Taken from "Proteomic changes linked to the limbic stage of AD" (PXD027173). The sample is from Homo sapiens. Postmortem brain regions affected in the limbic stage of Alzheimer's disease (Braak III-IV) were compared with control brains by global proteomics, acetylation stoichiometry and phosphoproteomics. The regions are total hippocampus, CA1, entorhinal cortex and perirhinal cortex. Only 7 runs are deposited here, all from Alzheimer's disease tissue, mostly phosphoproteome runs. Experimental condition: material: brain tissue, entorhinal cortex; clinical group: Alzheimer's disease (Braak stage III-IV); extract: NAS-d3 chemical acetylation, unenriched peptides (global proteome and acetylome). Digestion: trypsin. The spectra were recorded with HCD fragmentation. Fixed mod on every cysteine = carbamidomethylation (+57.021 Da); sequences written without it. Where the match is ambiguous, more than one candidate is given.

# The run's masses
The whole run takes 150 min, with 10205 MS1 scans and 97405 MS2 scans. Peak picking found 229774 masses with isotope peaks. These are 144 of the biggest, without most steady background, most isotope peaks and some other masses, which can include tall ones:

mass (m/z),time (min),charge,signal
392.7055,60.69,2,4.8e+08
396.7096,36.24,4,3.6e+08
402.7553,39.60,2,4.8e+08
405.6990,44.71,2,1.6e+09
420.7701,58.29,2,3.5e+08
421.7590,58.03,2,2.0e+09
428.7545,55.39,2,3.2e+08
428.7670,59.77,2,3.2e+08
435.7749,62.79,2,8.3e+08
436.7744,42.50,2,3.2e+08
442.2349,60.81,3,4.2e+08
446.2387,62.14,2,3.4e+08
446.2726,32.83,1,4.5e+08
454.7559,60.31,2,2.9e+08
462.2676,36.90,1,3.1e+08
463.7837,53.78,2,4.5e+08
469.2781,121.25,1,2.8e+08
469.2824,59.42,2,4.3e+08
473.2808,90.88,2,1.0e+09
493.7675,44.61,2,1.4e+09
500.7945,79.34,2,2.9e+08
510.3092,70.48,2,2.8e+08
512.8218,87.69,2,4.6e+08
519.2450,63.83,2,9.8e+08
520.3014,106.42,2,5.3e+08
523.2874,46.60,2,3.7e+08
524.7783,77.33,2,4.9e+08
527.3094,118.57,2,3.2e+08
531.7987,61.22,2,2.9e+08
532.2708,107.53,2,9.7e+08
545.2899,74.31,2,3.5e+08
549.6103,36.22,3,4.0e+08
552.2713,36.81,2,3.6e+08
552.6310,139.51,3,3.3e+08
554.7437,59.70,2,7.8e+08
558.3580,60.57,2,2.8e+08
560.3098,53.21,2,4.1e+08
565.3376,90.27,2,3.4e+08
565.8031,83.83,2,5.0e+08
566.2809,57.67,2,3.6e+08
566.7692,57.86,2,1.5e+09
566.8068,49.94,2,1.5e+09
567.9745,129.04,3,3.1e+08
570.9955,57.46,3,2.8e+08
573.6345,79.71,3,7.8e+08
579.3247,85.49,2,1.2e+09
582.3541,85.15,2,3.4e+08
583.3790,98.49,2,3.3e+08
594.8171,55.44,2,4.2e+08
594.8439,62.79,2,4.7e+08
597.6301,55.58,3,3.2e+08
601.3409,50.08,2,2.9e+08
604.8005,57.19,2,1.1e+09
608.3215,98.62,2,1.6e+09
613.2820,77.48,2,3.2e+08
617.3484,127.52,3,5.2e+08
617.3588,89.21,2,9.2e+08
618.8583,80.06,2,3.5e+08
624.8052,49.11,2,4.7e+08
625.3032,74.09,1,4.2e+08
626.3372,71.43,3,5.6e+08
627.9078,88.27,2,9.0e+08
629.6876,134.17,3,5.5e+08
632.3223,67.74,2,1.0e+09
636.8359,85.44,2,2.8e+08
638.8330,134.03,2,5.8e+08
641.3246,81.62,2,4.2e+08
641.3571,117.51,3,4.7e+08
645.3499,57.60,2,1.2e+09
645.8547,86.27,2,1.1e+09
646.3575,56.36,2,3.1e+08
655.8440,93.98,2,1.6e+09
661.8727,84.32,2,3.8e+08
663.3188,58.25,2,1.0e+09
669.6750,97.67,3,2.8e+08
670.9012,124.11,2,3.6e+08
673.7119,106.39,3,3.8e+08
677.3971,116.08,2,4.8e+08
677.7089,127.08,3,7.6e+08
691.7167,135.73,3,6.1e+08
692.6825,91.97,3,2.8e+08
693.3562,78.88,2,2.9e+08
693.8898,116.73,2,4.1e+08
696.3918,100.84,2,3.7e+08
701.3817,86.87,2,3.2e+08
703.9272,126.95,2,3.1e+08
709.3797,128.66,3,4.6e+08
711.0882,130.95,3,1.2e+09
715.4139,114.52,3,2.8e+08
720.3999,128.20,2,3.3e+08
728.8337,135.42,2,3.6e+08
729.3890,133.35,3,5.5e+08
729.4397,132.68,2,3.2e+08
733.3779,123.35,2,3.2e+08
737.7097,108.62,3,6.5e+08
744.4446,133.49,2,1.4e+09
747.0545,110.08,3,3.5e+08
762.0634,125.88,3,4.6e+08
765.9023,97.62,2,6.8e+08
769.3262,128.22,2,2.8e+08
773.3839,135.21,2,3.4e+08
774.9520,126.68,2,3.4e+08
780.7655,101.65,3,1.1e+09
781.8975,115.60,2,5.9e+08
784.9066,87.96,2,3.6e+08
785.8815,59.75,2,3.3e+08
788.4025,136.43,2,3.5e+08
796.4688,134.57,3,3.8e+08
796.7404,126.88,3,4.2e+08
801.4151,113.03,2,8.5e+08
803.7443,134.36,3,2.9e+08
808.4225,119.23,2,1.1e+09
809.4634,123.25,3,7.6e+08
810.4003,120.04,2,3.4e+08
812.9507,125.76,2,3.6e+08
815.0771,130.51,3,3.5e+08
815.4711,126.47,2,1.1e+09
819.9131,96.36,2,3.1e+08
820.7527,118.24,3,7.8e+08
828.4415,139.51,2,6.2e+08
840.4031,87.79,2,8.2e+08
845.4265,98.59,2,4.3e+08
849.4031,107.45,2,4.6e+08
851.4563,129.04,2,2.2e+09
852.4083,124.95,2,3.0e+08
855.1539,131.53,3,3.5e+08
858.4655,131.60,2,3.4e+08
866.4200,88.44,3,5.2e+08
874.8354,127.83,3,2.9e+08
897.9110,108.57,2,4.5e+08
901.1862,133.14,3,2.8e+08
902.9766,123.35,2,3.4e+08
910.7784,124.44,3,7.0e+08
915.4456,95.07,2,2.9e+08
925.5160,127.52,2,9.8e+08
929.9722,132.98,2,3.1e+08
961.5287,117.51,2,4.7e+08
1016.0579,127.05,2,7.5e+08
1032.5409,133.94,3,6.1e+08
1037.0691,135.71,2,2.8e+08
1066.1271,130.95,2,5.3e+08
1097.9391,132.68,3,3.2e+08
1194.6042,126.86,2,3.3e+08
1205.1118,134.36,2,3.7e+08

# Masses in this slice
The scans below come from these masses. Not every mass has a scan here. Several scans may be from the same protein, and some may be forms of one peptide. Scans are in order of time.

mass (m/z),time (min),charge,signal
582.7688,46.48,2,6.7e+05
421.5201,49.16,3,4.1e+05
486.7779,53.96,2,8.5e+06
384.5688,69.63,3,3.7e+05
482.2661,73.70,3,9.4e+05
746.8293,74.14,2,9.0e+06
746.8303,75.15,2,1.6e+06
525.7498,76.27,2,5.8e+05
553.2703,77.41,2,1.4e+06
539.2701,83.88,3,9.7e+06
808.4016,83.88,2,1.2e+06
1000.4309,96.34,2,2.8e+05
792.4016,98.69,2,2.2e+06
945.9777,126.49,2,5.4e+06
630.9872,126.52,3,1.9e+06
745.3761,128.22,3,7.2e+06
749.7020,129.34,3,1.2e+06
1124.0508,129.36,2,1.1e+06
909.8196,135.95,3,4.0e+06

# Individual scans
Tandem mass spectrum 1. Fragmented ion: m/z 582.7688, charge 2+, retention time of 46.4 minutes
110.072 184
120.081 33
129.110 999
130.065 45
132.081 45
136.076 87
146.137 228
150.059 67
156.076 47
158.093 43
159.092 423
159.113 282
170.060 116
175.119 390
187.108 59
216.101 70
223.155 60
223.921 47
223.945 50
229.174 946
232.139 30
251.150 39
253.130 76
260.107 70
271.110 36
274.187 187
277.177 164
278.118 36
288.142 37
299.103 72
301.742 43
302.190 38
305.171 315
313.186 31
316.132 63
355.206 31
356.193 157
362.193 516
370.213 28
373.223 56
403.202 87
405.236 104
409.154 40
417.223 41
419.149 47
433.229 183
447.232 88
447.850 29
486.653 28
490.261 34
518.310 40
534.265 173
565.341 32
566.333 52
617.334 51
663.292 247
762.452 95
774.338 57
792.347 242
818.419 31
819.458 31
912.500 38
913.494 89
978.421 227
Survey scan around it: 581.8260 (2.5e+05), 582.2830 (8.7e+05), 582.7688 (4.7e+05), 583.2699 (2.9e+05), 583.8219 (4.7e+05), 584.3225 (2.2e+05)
Peptide candidates: {"SVWEESSQGR": "99%"}
Protein: Arf-GAP with GTPase, ANK repeat and PH domain-containing protein 1 (AGAP1, Q9UPQ3)
Annotation: 159.092 [imm. W], 175.119 [y1], 159.113 [a2], 663.292 [y6], 792.347 [y7], 978.421 [y8], 534.265 [y5], 447.232 [y4], 187.108 [b2], 774.338 [y7-H2O], 158.093 [y1-NH3], 232.139 [y2]

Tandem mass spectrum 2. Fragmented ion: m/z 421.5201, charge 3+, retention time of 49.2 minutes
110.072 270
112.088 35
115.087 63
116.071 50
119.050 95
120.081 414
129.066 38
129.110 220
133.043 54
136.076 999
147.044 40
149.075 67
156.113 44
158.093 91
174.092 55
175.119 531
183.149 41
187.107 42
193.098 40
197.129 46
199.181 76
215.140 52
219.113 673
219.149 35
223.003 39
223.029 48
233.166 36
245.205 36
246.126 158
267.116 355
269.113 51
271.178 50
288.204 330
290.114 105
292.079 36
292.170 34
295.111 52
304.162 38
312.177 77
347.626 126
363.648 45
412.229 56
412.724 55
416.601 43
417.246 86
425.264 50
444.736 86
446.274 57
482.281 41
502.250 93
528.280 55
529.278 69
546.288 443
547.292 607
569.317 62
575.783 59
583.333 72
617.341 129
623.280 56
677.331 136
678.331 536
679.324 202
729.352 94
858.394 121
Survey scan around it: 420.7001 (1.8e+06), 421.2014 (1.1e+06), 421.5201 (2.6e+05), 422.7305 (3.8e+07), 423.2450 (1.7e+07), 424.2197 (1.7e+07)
Peptide candidates: {"MCIECSGIHR": "99%"}
Protein: Arf-GAP with GTPase, ANK repeat and PH domain-containing protein 1 (AGAP1, Q9UPQ3) (or a close relative)
Annotation: 175.119 [y1], 110.072 [imm. H], 858.394 [y7], 729.352 [y6], 158.093 [y1-NH3], 312.177 [y2], 569.317 [y5], 133.043 [imm. C(cam)], 425.264 [y3], 482.281 [y4], 292.079 [b2], 112.088 [imm. R-NH3]

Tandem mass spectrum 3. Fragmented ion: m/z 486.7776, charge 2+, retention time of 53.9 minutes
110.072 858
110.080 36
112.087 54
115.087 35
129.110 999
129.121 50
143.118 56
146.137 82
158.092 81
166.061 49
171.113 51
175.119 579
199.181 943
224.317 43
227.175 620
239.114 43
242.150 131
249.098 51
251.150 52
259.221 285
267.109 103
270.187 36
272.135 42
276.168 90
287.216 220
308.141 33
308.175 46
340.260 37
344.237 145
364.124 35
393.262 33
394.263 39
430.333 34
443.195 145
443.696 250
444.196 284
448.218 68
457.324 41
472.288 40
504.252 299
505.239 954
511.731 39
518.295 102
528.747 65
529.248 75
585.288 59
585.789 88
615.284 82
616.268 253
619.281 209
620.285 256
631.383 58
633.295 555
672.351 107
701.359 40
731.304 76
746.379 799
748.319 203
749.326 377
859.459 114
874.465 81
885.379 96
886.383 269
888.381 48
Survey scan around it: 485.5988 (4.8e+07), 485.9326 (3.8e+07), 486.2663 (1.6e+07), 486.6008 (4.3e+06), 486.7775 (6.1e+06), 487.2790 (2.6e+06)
Peptide candidates: {"LLLQNTDR": "90%"}
Protein: Inter-alpha-trypsin inhibitor heavy chain H4 (ITIH4, Q3T052, Bos taurus), a common contaminant
Annotation: 505.239 [y4], 199.181 [a2], 746.379 [y6], 227.175 [b2], 175.119 [y1], 633.295 [y5], 616.268 [y5-NH3], 242.150 [internal LQ], 859.459 [y7], 615.284 [y5-H2O], 158.092 [y1-NH3], 112.087 [imm. R-NH3], 272.135 [y2-H2O], 340.260 [b3]

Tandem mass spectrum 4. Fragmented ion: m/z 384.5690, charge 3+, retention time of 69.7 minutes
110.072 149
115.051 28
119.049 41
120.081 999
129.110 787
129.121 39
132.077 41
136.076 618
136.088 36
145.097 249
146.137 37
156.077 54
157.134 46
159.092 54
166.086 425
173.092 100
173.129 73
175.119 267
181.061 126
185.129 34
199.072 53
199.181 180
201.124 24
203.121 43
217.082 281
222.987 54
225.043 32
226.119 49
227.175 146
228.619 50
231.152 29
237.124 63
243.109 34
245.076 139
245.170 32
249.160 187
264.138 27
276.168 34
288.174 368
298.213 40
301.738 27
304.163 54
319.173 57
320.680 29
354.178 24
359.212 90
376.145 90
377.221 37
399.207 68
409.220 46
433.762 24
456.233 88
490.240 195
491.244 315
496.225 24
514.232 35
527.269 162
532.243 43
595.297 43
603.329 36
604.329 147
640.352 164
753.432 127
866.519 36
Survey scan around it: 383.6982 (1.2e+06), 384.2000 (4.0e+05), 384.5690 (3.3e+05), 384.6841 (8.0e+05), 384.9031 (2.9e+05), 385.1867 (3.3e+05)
Peptide candidates: {"TAILLLAHGSR": "99%"}
Protein: Arf-GAP with GTPase, ANK repeat and PH domain-containing protein 1 (AGAP1, Q9UPQ3) (or a close relative)
Annotation: 175.119 [y1], 145.097 [a2], 640.352 [y6], 527.269 [y5], 110.072 [imm. H], 753.432 [y7], 173.092 [b2], 456.233 [y4], 319.173 [y3], 228.619 [y4^2], 377.221 [y7^2], 866.519 [y8], 320.680 [y6^2], 264.138 [y5^2], 433.762 [y8^2]

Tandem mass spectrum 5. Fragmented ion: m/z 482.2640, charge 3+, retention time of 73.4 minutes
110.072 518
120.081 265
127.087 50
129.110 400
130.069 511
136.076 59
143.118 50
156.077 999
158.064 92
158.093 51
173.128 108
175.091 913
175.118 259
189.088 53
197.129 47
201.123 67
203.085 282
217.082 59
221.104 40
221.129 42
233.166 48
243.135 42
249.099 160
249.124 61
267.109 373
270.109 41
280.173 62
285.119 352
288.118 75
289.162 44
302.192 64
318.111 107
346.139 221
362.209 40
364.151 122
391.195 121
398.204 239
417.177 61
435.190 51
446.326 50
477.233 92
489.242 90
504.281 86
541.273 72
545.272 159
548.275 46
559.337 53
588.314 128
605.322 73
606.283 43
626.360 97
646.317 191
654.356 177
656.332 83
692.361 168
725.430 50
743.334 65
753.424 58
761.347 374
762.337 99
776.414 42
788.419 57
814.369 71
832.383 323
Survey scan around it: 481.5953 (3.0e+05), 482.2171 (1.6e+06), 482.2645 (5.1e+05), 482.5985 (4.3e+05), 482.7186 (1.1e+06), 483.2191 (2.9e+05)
Peptide candidates: {"GERPTLVSTLTDR": "90%"}
Protein: [F-actin]-monooxygenase MICAL3 (MICAL3, Q7RTP6)
Annotation: 175.118 [y1], 654.356 [b6], 692.361 [y6], 391.195 [y3], 626.360 [a6], 504.281 [y4], 605.322 [y5], 541.273 [b5], 753.424 [b7], 158.093 [y1-NH3], 725.430 [a7]

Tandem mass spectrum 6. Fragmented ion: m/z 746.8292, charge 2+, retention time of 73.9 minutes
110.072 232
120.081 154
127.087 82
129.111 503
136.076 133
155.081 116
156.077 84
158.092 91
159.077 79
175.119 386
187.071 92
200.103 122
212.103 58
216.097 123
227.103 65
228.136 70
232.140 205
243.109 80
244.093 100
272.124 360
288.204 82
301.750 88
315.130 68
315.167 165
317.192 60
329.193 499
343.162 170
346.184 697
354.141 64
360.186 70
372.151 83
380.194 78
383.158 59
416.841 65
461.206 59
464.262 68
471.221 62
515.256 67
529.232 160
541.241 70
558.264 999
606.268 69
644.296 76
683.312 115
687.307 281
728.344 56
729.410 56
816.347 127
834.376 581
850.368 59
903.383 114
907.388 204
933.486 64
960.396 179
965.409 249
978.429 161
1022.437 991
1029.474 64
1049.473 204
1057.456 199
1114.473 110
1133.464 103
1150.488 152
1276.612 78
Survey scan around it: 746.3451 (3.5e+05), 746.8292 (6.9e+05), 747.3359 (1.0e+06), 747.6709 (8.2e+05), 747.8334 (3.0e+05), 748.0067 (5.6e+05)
Peptide candidates: {"VGDAQGMFEPDGGGR": "99%"}
Protein: Sodium/calcium exchanger 2 (SLC8A2, Q9UPR5)
Annotation: 558.264 [y6], 1022.437 [y10], 346.184 [y4], 834.376 [y8], 175.119 [y1], 272.124 [b3], 687.307 [y7], 965.409 [y9], 232.140 [y2], 343.162 [b4], 315.167 [a4], 120.081 [imm. F], 1150.488 [y11], 200.103 [internal AQ], 1133.464 [y11-NH3], 244.093 [internal GDA], 187.071 [internal DA], 158.092 [y1-NH3], 372.151 [internal GDAQ], 159.077 [internal DA-CO], 541.241 [y6-NH3], 315.130 [internal DAQ], 227.103 [internal EP], 471.221 [b5], 461.206 [y5]

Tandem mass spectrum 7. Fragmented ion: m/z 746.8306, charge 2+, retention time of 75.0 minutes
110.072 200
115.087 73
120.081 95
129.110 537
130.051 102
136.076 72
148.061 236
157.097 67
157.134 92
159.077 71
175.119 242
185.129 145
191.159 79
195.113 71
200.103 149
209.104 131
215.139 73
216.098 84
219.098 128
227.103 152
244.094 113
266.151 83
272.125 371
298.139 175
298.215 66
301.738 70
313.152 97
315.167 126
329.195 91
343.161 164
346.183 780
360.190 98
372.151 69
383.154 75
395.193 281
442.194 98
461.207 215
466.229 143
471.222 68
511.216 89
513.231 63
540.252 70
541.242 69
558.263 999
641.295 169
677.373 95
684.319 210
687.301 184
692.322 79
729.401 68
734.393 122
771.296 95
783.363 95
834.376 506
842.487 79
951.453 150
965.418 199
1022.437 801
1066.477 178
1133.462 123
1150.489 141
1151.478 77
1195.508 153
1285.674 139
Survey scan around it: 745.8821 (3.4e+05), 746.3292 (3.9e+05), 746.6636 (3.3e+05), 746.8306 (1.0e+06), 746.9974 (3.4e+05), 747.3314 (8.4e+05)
Same precursor as scan 6. The peaks in common include scan 6's y4, y5, y6, y7, y8, y9, y10 and y11.
Peptide candidates: {"VGDAQGMFEPDGGGR": "99%"}
Protein: Sodium/calcium exchanger 2 (SLC8A2, Q9UPR5)
Annotation: 558.263 [y6], 1022.437 [y10], 346.183 [y4], 834.376 [y8], 272.125 [b3], 175.119 [y1], 461.207 [y5], 965.418 [y9], 687.301 [y7], 343.161 [b4], 227.103 [internal EP], 200.103 [internal AQ], 1150.489 [y11], 315.167 [a4], 1133.462 [y11-NH3], 244.094 [internal GDA], 120.081 [imm. F], 511.216 [b6-NH3], 540.252 [y6-H2O], 372.151 [internal GDAQ], 541.242 [y6-NH3], 471.222 [b5], 157.097 [b2]

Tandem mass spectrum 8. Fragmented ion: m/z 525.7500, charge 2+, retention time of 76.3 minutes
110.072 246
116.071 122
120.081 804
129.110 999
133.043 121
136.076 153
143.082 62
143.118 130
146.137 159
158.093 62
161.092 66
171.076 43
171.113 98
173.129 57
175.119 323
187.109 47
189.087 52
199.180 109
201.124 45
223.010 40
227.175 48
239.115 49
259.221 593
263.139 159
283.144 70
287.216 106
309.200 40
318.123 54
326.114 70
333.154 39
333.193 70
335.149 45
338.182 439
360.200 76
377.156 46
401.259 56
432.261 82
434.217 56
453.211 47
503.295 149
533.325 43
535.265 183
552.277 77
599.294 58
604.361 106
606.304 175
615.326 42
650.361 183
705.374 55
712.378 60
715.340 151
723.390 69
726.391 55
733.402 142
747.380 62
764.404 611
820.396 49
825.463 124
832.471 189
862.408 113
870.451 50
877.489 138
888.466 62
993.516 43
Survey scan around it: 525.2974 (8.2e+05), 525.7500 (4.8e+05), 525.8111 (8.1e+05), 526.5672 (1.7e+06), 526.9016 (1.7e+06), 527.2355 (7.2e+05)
Peptide candidates: {"STFYVDYR": "99%"}
Protein: Sodium/calcium exchanger 2 (SLC8A2, Q9UPR5)
Annotation: 120.081 [imm. F], 338.182 [y2], 175.119 [y1], 136.076 [imm. Y], 715.340 [y5], 862.408 [y6], 552.277 [y4], 161.092 [a2], 158.093 [y1-NH3], 189.087 [b2], 453.211 [y3], 171.076 [b2-H2O]

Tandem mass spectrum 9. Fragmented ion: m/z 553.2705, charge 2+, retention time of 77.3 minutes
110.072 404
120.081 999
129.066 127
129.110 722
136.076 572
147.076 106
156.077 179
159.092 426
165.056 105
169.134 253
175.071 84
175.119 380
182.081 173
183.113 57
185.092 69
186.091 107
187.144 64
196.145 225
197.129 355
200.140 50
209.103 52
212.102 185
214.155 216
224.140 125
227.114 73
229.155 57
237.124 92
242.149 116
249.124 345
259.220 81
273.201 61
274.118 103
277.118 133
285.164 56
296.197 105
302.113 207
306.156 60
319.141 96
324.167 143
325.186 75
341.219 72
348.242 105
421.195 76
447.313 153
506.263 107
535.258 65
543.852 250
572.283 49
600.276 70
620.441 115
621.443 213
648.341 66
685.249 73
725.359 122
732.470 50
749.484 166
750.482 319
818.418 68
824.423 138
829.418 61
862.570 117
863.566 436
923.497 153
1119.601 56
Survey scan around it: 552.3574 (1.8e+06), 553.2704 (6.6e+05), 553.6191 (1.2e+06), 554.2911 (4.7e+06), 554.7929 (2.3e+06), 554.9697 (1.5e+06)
Peptide candidates: unidentified

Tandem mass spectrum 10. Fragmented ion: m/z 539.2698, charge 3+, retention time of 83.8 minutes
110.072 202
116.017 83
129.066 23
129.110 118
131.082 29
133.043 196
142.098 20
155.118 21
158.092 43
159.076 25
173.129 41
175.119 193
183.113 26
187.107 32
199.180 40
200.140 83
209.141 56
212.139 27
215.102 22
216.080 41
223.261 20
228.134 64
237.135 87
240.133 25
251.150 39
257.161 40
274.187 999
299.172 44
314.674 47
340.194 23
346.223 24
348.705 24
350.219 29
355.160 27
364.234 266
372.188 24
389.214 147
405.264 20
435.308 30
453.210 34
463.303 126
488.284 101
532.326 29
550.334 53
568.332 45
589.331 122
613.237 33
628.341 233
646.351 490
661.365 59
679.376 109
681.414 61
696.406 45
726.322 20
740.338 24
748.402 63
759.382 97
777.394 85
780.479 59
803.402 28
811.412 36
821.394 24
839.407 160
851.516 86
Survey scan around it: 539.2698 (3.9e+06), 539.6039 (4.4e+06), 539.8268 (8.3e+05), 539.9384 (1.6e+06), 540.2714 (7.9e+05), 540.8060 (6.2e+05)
Peptide candidates: {"LLHVSECMGTVDVR": "99%"}
Protein: Sodium/calcium exchanger 2 (SLC8A2, Q9UPR5)
Annotation: 274.187 [y2], 646.351 [y6], 364.234 [b3], 628.341 [y6-H2O], 110.072 [imm. H], 133.043 [imm. C(cam)], 175.119 [y1], 839.407 [b7], 389.214 [y3], 463.303 [b4], 589.331 [y5], 679.376 [b6], 488.284 [y4], 759.382 [y7-H2O], 237.135 [internal HV], 777.394 [y7], 661.365 [b6-H2O], 209.141 [internal HV-CO], 550.334 [b5], 314.674 [y6-H2O^2], 158.092 [y1-NH3], 199.180 [a2], 257.161 [y2-NH3], 251.150 [internal LH], 811.412 [a7], 453.210 [internal HVSE], 187.107 [internal VS], 435.308 [a4], 532.326 [b5-H2O], 131.082 [internal GT-CO], 350.219 [internal LHV], 159.076 [internal GT], 346.223 [b3-H2O], 821.394 [b7-H2O], 372.188 [y3-NH3], 340.194 [b6^2], 215.102 [internal VD]

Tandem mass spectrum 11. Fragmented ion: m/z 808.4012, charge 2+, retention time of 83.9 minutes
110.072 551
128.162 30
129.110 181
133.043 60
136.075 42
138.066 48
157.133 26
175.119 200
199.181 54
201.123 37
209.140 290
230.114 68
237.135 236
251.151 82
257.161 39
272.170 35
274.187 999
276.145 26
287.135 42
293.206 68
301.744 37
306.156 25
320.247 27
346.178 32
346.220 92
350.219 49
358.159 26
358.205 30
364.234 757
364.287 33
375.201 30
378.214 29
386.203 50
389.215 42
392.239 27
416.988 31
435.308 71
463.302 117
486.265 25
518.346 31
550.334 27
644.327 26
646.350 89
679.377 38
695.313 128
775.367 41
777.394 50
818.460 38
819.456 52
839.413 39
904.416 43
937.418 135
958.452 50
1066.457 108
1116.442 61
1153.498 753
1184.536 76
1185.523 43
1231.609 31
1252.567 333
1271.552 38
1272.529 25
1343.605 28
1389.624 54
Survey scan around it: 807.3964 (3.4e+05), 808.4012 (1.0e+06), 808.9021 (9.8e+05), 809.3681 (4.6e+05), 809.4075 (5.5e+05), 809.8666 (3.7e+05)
Same neutral mass as scan 10, at another charge and at about the same time. Shared peaks include that scan's b5, b6, b7, y1, y2, y3, y6 and y7.
Peptide candidates: {"LLHVSECMGTVDVR": "99%"}
Protein: Sodium/calcium exchanger 2 (SLC8A2, Q9UPR5)
Annotation: 274.187 [y2], 364.234 [b3], 1153.498 [y10], 110.072 [imm. H], 1252.567 [y11], 209.140 [internal HV-CO], 237.135 [internal HV], 175.119 [y1], 937.418 [y8], 695.313 [y12^2], 463.302 [b4], 1066.457 [y9], 346.220 [b3-H2O], 646.350 [y6], 251.151 [internal LH], 435.308 [a4], 133.043 [imm. C(cam)], 1389.624 [y12], 199.181 [a2], 777.394 [y7], 350.219 [internal LHV], 389.215 [y3], 839.413 [b7], 257.161 [y2-NH3], 679.377 [b6], 201.123 [internal TV], 550.334 [b5]

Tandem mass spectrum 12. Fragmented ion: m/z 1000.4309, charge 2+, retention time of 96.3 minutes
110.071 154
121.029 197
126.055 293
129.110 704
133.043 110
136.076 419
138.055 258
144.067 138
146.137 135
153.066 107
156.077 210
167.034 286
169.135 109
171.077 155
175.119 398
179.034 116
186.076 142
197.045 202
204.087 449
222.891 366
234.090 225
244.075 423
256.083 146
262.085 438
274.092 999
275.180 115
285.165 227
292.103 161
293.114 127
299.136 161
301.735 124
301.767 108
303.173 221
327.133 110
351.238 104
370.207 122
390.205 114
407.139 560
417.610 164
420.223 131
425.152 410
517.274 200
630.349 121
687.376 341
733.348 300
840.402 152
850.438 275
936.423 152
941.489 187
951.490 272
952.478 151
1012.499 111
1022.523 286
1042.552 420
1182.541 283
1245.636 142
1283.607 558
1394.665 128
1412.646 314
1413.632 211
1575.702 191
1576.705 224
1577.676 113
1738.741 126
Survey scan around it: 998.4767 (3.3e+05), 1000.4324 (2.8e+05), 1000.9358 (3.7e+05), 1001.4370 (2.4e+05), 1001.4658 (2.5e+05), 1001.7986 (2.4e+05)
Peptide candidates: {"CTYYETCATYGLNVER": "99%"}
Protein: Arf-GAP with GTPase, ANK repeat and PH domain-containing protein 1 (AGAP1, Q9UPQ3) (or a close relative)
Annotation: 407.139 [b3-H2O], 1283.607 [y11], 262.085 [b2], 244.075 [b2-H2O], 136.076 [imm. Y], 425.152 [b3], 175.119 [y1], 687.376 [y6], 1412.646 [y12], 1022.523 [y9], 1182.541 [y10], 850.438 [y7], 951.490 [y8], 234.090 [a2], 1576.705 [y13 isotope], 517.274 [y4], 1575.702 [y13], 1738.741 [y14], 630.349 [y5], 133.043 [a1]

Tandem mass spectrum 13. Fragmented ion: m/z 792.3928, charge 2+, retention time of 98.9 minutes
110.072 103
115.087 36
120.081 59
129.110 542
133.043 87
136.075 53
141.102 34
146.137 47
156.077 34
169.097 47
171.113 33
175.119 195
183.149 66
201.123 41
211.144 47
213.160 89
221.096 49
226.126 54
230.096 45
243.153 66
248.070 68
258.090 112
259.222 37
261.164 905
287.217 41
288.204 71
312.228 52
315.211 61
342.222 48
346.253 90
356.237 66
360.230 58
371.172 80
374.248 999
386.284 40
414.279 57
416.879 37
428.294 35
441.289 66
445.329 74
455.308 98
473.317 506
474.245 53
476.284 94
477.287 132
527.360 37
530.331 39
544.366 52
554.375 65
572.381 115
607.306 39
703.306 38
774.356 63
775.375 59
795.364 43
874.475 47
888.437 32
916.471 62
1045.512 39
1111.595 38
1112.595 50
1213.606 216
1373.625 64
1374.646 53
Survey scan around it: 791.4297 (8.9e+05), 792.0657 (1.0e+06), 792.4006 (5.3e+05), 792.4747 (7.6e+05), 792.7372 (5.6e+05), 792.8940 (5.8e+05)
Peptide candidates: {"LPCPAEGEAELELR": "90%"}
Protein: [F-actin]-monooxygenase MICAL3 (MICAL3, Q7RTP6)
Annotation: 1213.606 [y11], 175.119 [y1], 133.043 [imm. C(cam)], 371.172 [b3], 288.204 [y2], 183.149 [a2], 1373.625 [y12], 916.471 [y8], 211.144 [b2], 1045.512 [y9], 607.306 [y11^2], 530.331 [y4]

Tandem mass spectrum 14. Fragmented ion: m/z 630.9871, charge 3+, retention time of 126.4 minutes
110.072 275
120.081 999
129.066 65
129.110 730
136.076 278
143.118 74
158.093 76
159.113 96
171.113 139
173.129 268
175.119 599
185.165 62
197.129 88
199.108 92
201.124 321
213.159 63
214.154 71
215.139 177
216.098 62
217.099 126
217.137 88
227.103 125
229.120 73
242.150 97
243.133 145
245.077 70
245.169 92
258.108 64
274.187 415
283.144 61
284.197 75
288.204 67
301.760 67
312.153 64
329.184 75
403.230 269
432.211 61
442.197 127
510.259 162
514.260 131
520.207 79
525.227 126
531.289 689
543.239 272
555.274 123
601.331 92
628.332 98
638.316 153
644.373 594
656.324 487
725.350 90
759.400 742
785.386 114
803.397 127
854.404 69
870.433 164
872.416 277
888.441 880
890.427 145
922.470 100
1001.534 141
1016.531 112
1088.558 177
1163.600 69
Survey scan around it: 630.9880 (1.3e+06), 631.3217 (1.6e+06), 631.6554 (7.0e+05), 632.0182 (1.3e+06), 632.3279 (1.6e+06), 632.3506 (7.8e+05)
Peptide candidates: {"TPESQLFSIEDIQEVR": "99%"}
Protein: 1-phosphatidylinositol 4,5-bisphosphate phosphodiesterase delta-1 (PLCD1, P51178)
Annotation: 120.081 [imm. F], 888.441 [y7], 759.400 [y6], 531.289 [y4], 175.119 [y1], 644.373 [y5], 656.324 [b6], 274.187 [y2], 201.124 [internal SI], 872.416 [b8-H2O], 543.239 [b5], 403.230 [y3], 173.129 [internal SI-CO], 215.139 [internal IE-CO], 1088.558 [y9], 870.433 [y7-H2O], 638.316 [b6-H2O], 243.133 [internal IE], 890.427 [b8], 1001.534 [y8], 171.113 [a2], 514.260 [y4-NH3], 442.197 [internal PESQ], 803.397 [b7], 525.227 [b5-H2O], 227.103 [internal PE], 555.274 [internal PESQL], 785.386 [b7-H2O], 628.332 [a6], 242.150 [internal QL], 199.108 [b2], 158.093 [y1-NH3], 329.184 [internal SQL], 229.120 [internal DI], 214.154 [internal QL-CO], 245.077 [internal ED], 258.108 [internal QE], 216.098 [internal SQ]

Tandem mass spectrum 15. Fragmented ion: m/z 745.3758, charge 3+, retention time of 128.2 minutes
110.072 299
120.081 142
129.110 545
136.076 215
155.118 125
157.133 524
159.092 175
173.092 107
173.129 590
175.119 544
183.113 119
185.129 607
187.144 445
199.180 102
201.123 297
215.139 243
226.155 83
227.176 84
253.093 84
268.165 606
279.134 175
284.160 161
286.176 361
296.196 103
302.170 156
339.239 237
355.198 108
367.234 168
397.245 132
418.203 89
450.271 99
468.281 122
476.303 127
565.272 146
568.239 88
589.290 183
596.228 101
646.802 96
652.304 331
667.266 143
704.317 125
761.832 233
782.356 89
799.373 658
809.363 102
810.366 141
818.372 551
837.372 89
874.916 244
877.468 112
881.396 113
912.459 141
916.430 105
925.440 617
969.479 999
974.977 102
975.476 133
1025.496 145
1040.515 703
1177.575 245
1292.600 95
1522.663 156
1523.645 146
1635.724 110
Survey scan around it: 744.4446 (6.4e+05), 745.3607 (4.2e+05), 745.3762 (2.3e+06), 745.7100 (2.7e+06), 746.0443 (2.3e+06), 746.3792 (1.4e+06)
Peptide candidates: {"LATVTILDDDHAGIFSFQDR": "99%"}
Protein: Sodium/calcium exchanger 2 (SLC8A2, Q9UPR5)
Annotation: 969.479 [y8], 1040.515 [y9], 799.373 [y6], 925.440 [y16^2], 185.129 [b2], 268.165 [b3-H2O], 173.129 [internal TV-CO], 818.372 [y14^2], 175.119 [y1], 157.133 [a2], 187.144 [internal TI-CO], 286.176 [b3], 652.304 [y5], 110.072 [imm. H], 201.123 [internal TV], 1177.575 [y10], 874.916 [y15^2], 215.139 [internal TI], 761.832 [y13^2], 589.290 [y10^2], 367.234 [b4-H2O], 284.160 [internal TVT-H2O], 1522.663 [y13], 302.170 [internal TVT], 565.272 [y4], 1025.496 [y18^2], 120.081 [imm. F], 912.459 [y7], 975.476 [y17^2 isotope], 704.317 [y12^2], 468.281 [b5-H2O], 183.113 [internal TV-H2O], 173.092 [internal AT], 916.430 [y16-H2O^2], 809.363 [y14-H2O^2], 199.180 [internal IL-CO], 974.977 [y17^2], 646.802 [y11^2], 1292.600 [y11], 418.203 [y3], 227.176 [internal IL], 253.093 [internal DH]

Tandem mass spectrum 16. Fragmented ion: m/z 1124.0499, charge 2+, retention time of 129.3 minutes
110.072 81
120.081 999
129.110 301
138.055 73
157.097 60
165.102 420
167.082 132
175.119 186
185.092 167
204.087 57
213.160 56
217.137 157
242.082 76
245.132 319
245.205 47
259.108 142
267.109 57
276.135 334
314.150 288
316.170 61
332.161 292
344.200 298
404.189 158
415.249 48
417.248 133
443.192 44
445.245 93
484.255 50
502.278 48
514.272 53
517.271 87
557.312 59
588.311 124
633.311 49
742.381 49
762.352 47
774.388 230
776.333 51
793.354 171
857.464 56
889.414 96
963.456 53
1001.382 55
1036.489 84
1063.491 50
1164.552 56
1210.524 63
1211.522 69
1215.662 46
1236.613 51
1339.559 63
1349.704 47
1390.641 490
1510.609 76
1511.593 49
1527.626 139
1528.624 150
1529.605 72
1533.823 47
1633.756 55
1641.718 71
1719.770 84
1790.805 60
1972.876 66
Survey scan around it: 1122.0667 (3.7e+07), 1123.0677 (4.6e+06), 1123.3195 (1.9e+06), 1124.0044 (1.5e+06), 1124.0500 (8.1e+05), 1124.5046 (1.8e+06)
Peptide candidates: {"MLVLASNQPEQFDWAINDR": "99%"}
Protein: ATPase family AAA domain-containing protein 3A (ATAD3A, Q9NVI7)
Annotation: 120.081 [imm. F], 1390.641 [y11], 276.135 [internal QF], 245.132 [b2], 344.200 [b3], 774.388 [y6], 175.119 [y1], 404.189 [y3], 217.137 [a2], 588.311 [y5], 889.414 [y7], 517.271 [y4], 1036.489 [y8], 1719.770 [y14], 1790.805 [y15], 857.464 [b8], 213.160 [internal LV], 1164.552 [y9]

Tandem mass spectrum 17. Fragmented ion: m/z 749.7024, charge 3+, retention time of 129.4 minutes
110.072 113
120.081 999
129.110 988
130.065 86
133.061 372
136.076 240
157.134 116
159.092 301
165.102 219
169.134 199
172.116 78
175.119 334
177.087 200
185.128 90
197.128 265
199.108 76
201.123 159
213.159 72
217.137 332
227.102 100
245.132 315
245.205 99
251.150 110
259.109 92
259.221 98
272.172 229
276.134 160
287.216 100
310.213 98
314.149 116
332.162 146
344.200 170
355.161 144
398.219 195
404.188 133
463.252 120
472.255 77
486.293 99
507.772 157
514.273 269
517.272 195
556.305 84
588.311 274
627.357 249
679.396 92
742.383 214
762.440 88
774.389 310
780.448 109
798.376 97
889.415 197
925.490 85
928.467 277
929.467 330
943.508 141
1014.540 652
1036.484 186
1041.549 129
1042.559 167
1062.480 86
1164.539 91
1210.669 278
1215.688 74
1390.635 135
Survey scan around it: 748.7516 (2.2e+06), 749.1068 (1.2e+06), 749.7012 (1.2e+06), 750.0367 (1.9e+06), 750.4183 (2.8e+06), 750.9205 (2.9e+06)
Same neutral mass as scan 16, in a different charge state and at about the same time. The peaks in common include scan 16's y3, y4, y5, y6, y7, y8, y9 and y11.
Peptide candidates: {"MLVLASNQPEQFDWAINDR": "99%"}
Protein: ATPase family AAA domain-containing protein 3A (ATAD3A, Q9NVI7)
Annotation: 120.081 [imm. F], 175.119 [y1], 217.137 [a2], 245.132 [b2], 774.389 [y6], 159.092 [imm. W], 588.311 [y5], 889.415 [y7], 517.272 [y4], 1036.484 [y8], 344.200 [b3], 355.161 [internal QPE], 1390.635 [y11], 404.188 [y3], 1164.539 [y9]

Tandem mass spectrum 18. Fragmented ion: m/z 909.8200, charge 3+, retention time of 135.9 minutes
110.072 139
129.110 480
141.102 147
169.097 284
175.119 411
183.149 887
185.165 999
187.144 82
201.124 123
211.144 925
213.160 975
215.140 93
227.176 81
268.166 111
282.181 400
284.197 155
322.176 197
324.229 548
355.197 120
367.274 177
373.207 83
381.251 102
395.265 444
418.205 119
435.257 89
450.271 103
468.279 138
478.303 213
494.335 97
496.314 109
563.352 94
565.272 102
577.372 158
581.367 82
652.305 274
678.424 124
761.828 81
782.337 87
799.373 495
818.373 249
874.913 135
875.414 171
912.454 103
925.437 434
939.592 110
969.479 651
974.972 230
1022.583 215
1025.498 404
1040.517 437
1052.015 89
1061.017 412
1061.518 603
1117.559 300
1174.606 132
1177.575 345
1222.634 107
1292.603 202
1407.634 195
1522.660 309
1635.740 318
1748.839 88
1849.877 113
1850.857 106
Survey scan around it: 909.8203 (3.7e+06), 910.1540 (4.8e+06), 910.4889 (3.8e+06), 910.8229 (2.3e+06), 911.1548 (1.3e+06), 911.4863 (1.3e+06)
Compared with scan 15, this peptide measures about 493.33 Da heavier. Recurring here: that scan's y11, y13, y13^2, y14^2, y15^2, y16^2, y17^2 and y18^2.
Peptide candidates: {"LVAPLLATVTILDDDHAGIFSFQDR": "99%"}
Protein: Sodium/calcium exchanger 2 (SLC8A2, Q9UPR5)
Annotation: 185.165 [a2], 213.160 [b2], 211.144 [internal PL], 183.149 [internal PL-CO], 969.479 [y8], 1061.518 [y19^2 isotope], 324.229 [internal PLL], 799.373 [y6], 395.265 [internal APLL], 1040.517 [y9], 925.437 [y16^2], 1061.017 [y19^2], 175.119 [y1], 1025.498 [y18^2], 282.181 [internal APL], 1177.575 [y10], 1635.740 [y14], 1522.660 [y13], 1117.559 [y20^2], 169.097 [internal AP], 652.305 [y5], 818.373 [y14^2], 974.972 [y17^2], 1292.603 [y11], 1407.634 [y12], 875.414 [y15^2 isotope], 284.197 [b3], 141.102 [internal AP-CO], 110.072 [imm. H], 874.913 [y15^2], 201.124 [internal TV], 418.205 [y3], 1849.877 [y16], 268.166 [internal VAP], 496.314 [internal PLLAT], 1222.634 [y22^2], 912.454 [y7], 381.251 [b4], 565.272 [y4], 494.335 [b5], 215.140 [internal TI], 1052.015 [y19-H2O^2], 1748.839 [y15], 373.207 [internal ATVT], 187.144 [internal TI-CO], 761.828 [y13^2], 227.176 [internal LL]

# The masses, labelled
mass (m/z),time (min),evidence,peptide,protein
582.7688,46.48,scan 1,SVWEESSQGR,AGAP1
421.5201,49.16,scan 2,MCIECSGIHR,AGAP1 (or a close relative)
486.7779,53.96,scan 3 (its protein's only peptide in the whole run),LLLQNTDR,"ITIH4 of Bos taurus, a contaminant (rests on one peptide)"
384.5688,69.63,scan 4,TAILLLAHGSR,AGAP1 (or a close relative)
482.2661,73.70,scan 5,GERPTLVSTLTDR,MICAL3
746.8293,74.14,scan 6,VGDAQGMFEPDGGGR,SLC8A2
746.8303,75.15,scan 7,VGDAQGMFEPDGGGR,SLC8A2
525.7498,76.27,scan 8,STFYVDYR,SLC8A2
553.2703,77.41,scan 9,not assigned,-
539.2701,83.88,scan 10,LLHVSECMGTVDVR,SLC8A2
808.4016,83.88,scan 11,LLHVSECMGTVDVR,SLC8A2
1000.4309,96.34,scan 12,CTYYETCATYGLNVER,AGAP1 (or a close relative)
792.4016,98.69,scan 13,LPCPAEGEAELELR,MICAL3
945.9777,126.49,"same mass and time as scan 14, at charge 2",TPESQLFSIEDIQEVR,PLCD1
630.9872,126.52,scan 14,TPESQLFSIEDIQEVR,PLCD1
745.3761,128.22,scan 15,LATVTILDDDHAGIFSFQDR,SLC8A2
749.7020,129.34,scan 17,MLVLASNQPEQFDWAINDR,ATAD3A
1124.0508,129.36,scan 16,MLVLASNQPEQFDWAINDR,ATAD3A
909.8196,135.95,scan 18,LVAPLLATVTILDDDHAGIFSFQDR,SLC8A2

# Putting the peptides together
- Scans 1, 2, 4 and 12: 4 peptides of Arf-GAP with GTPase, ANK repeat and PH domain-containing protein 1 (AGAP1, Q9UPQ3). These scans cover residues 205-220, 643-652, 687-696 and 747-757 of its 857 residues. 3 of the peptides could also come from a close relative.
- Scans 5 and 13: 2 peptides of [F-actin]-monooxygenase MICAL3 (MICAL3, Q7RTP6). These scans cover residues 698-710 and 1119-1132 of its 2002 residues.
- Scans 6, 7, 8, 10, 11, 15 and 18: 5 peptides of Sodium/calcium exchanger 2 (SLC8A2, Q9UPR5). These scans cover residues 425-432, 487-501 and 506-544 of its 921 residues.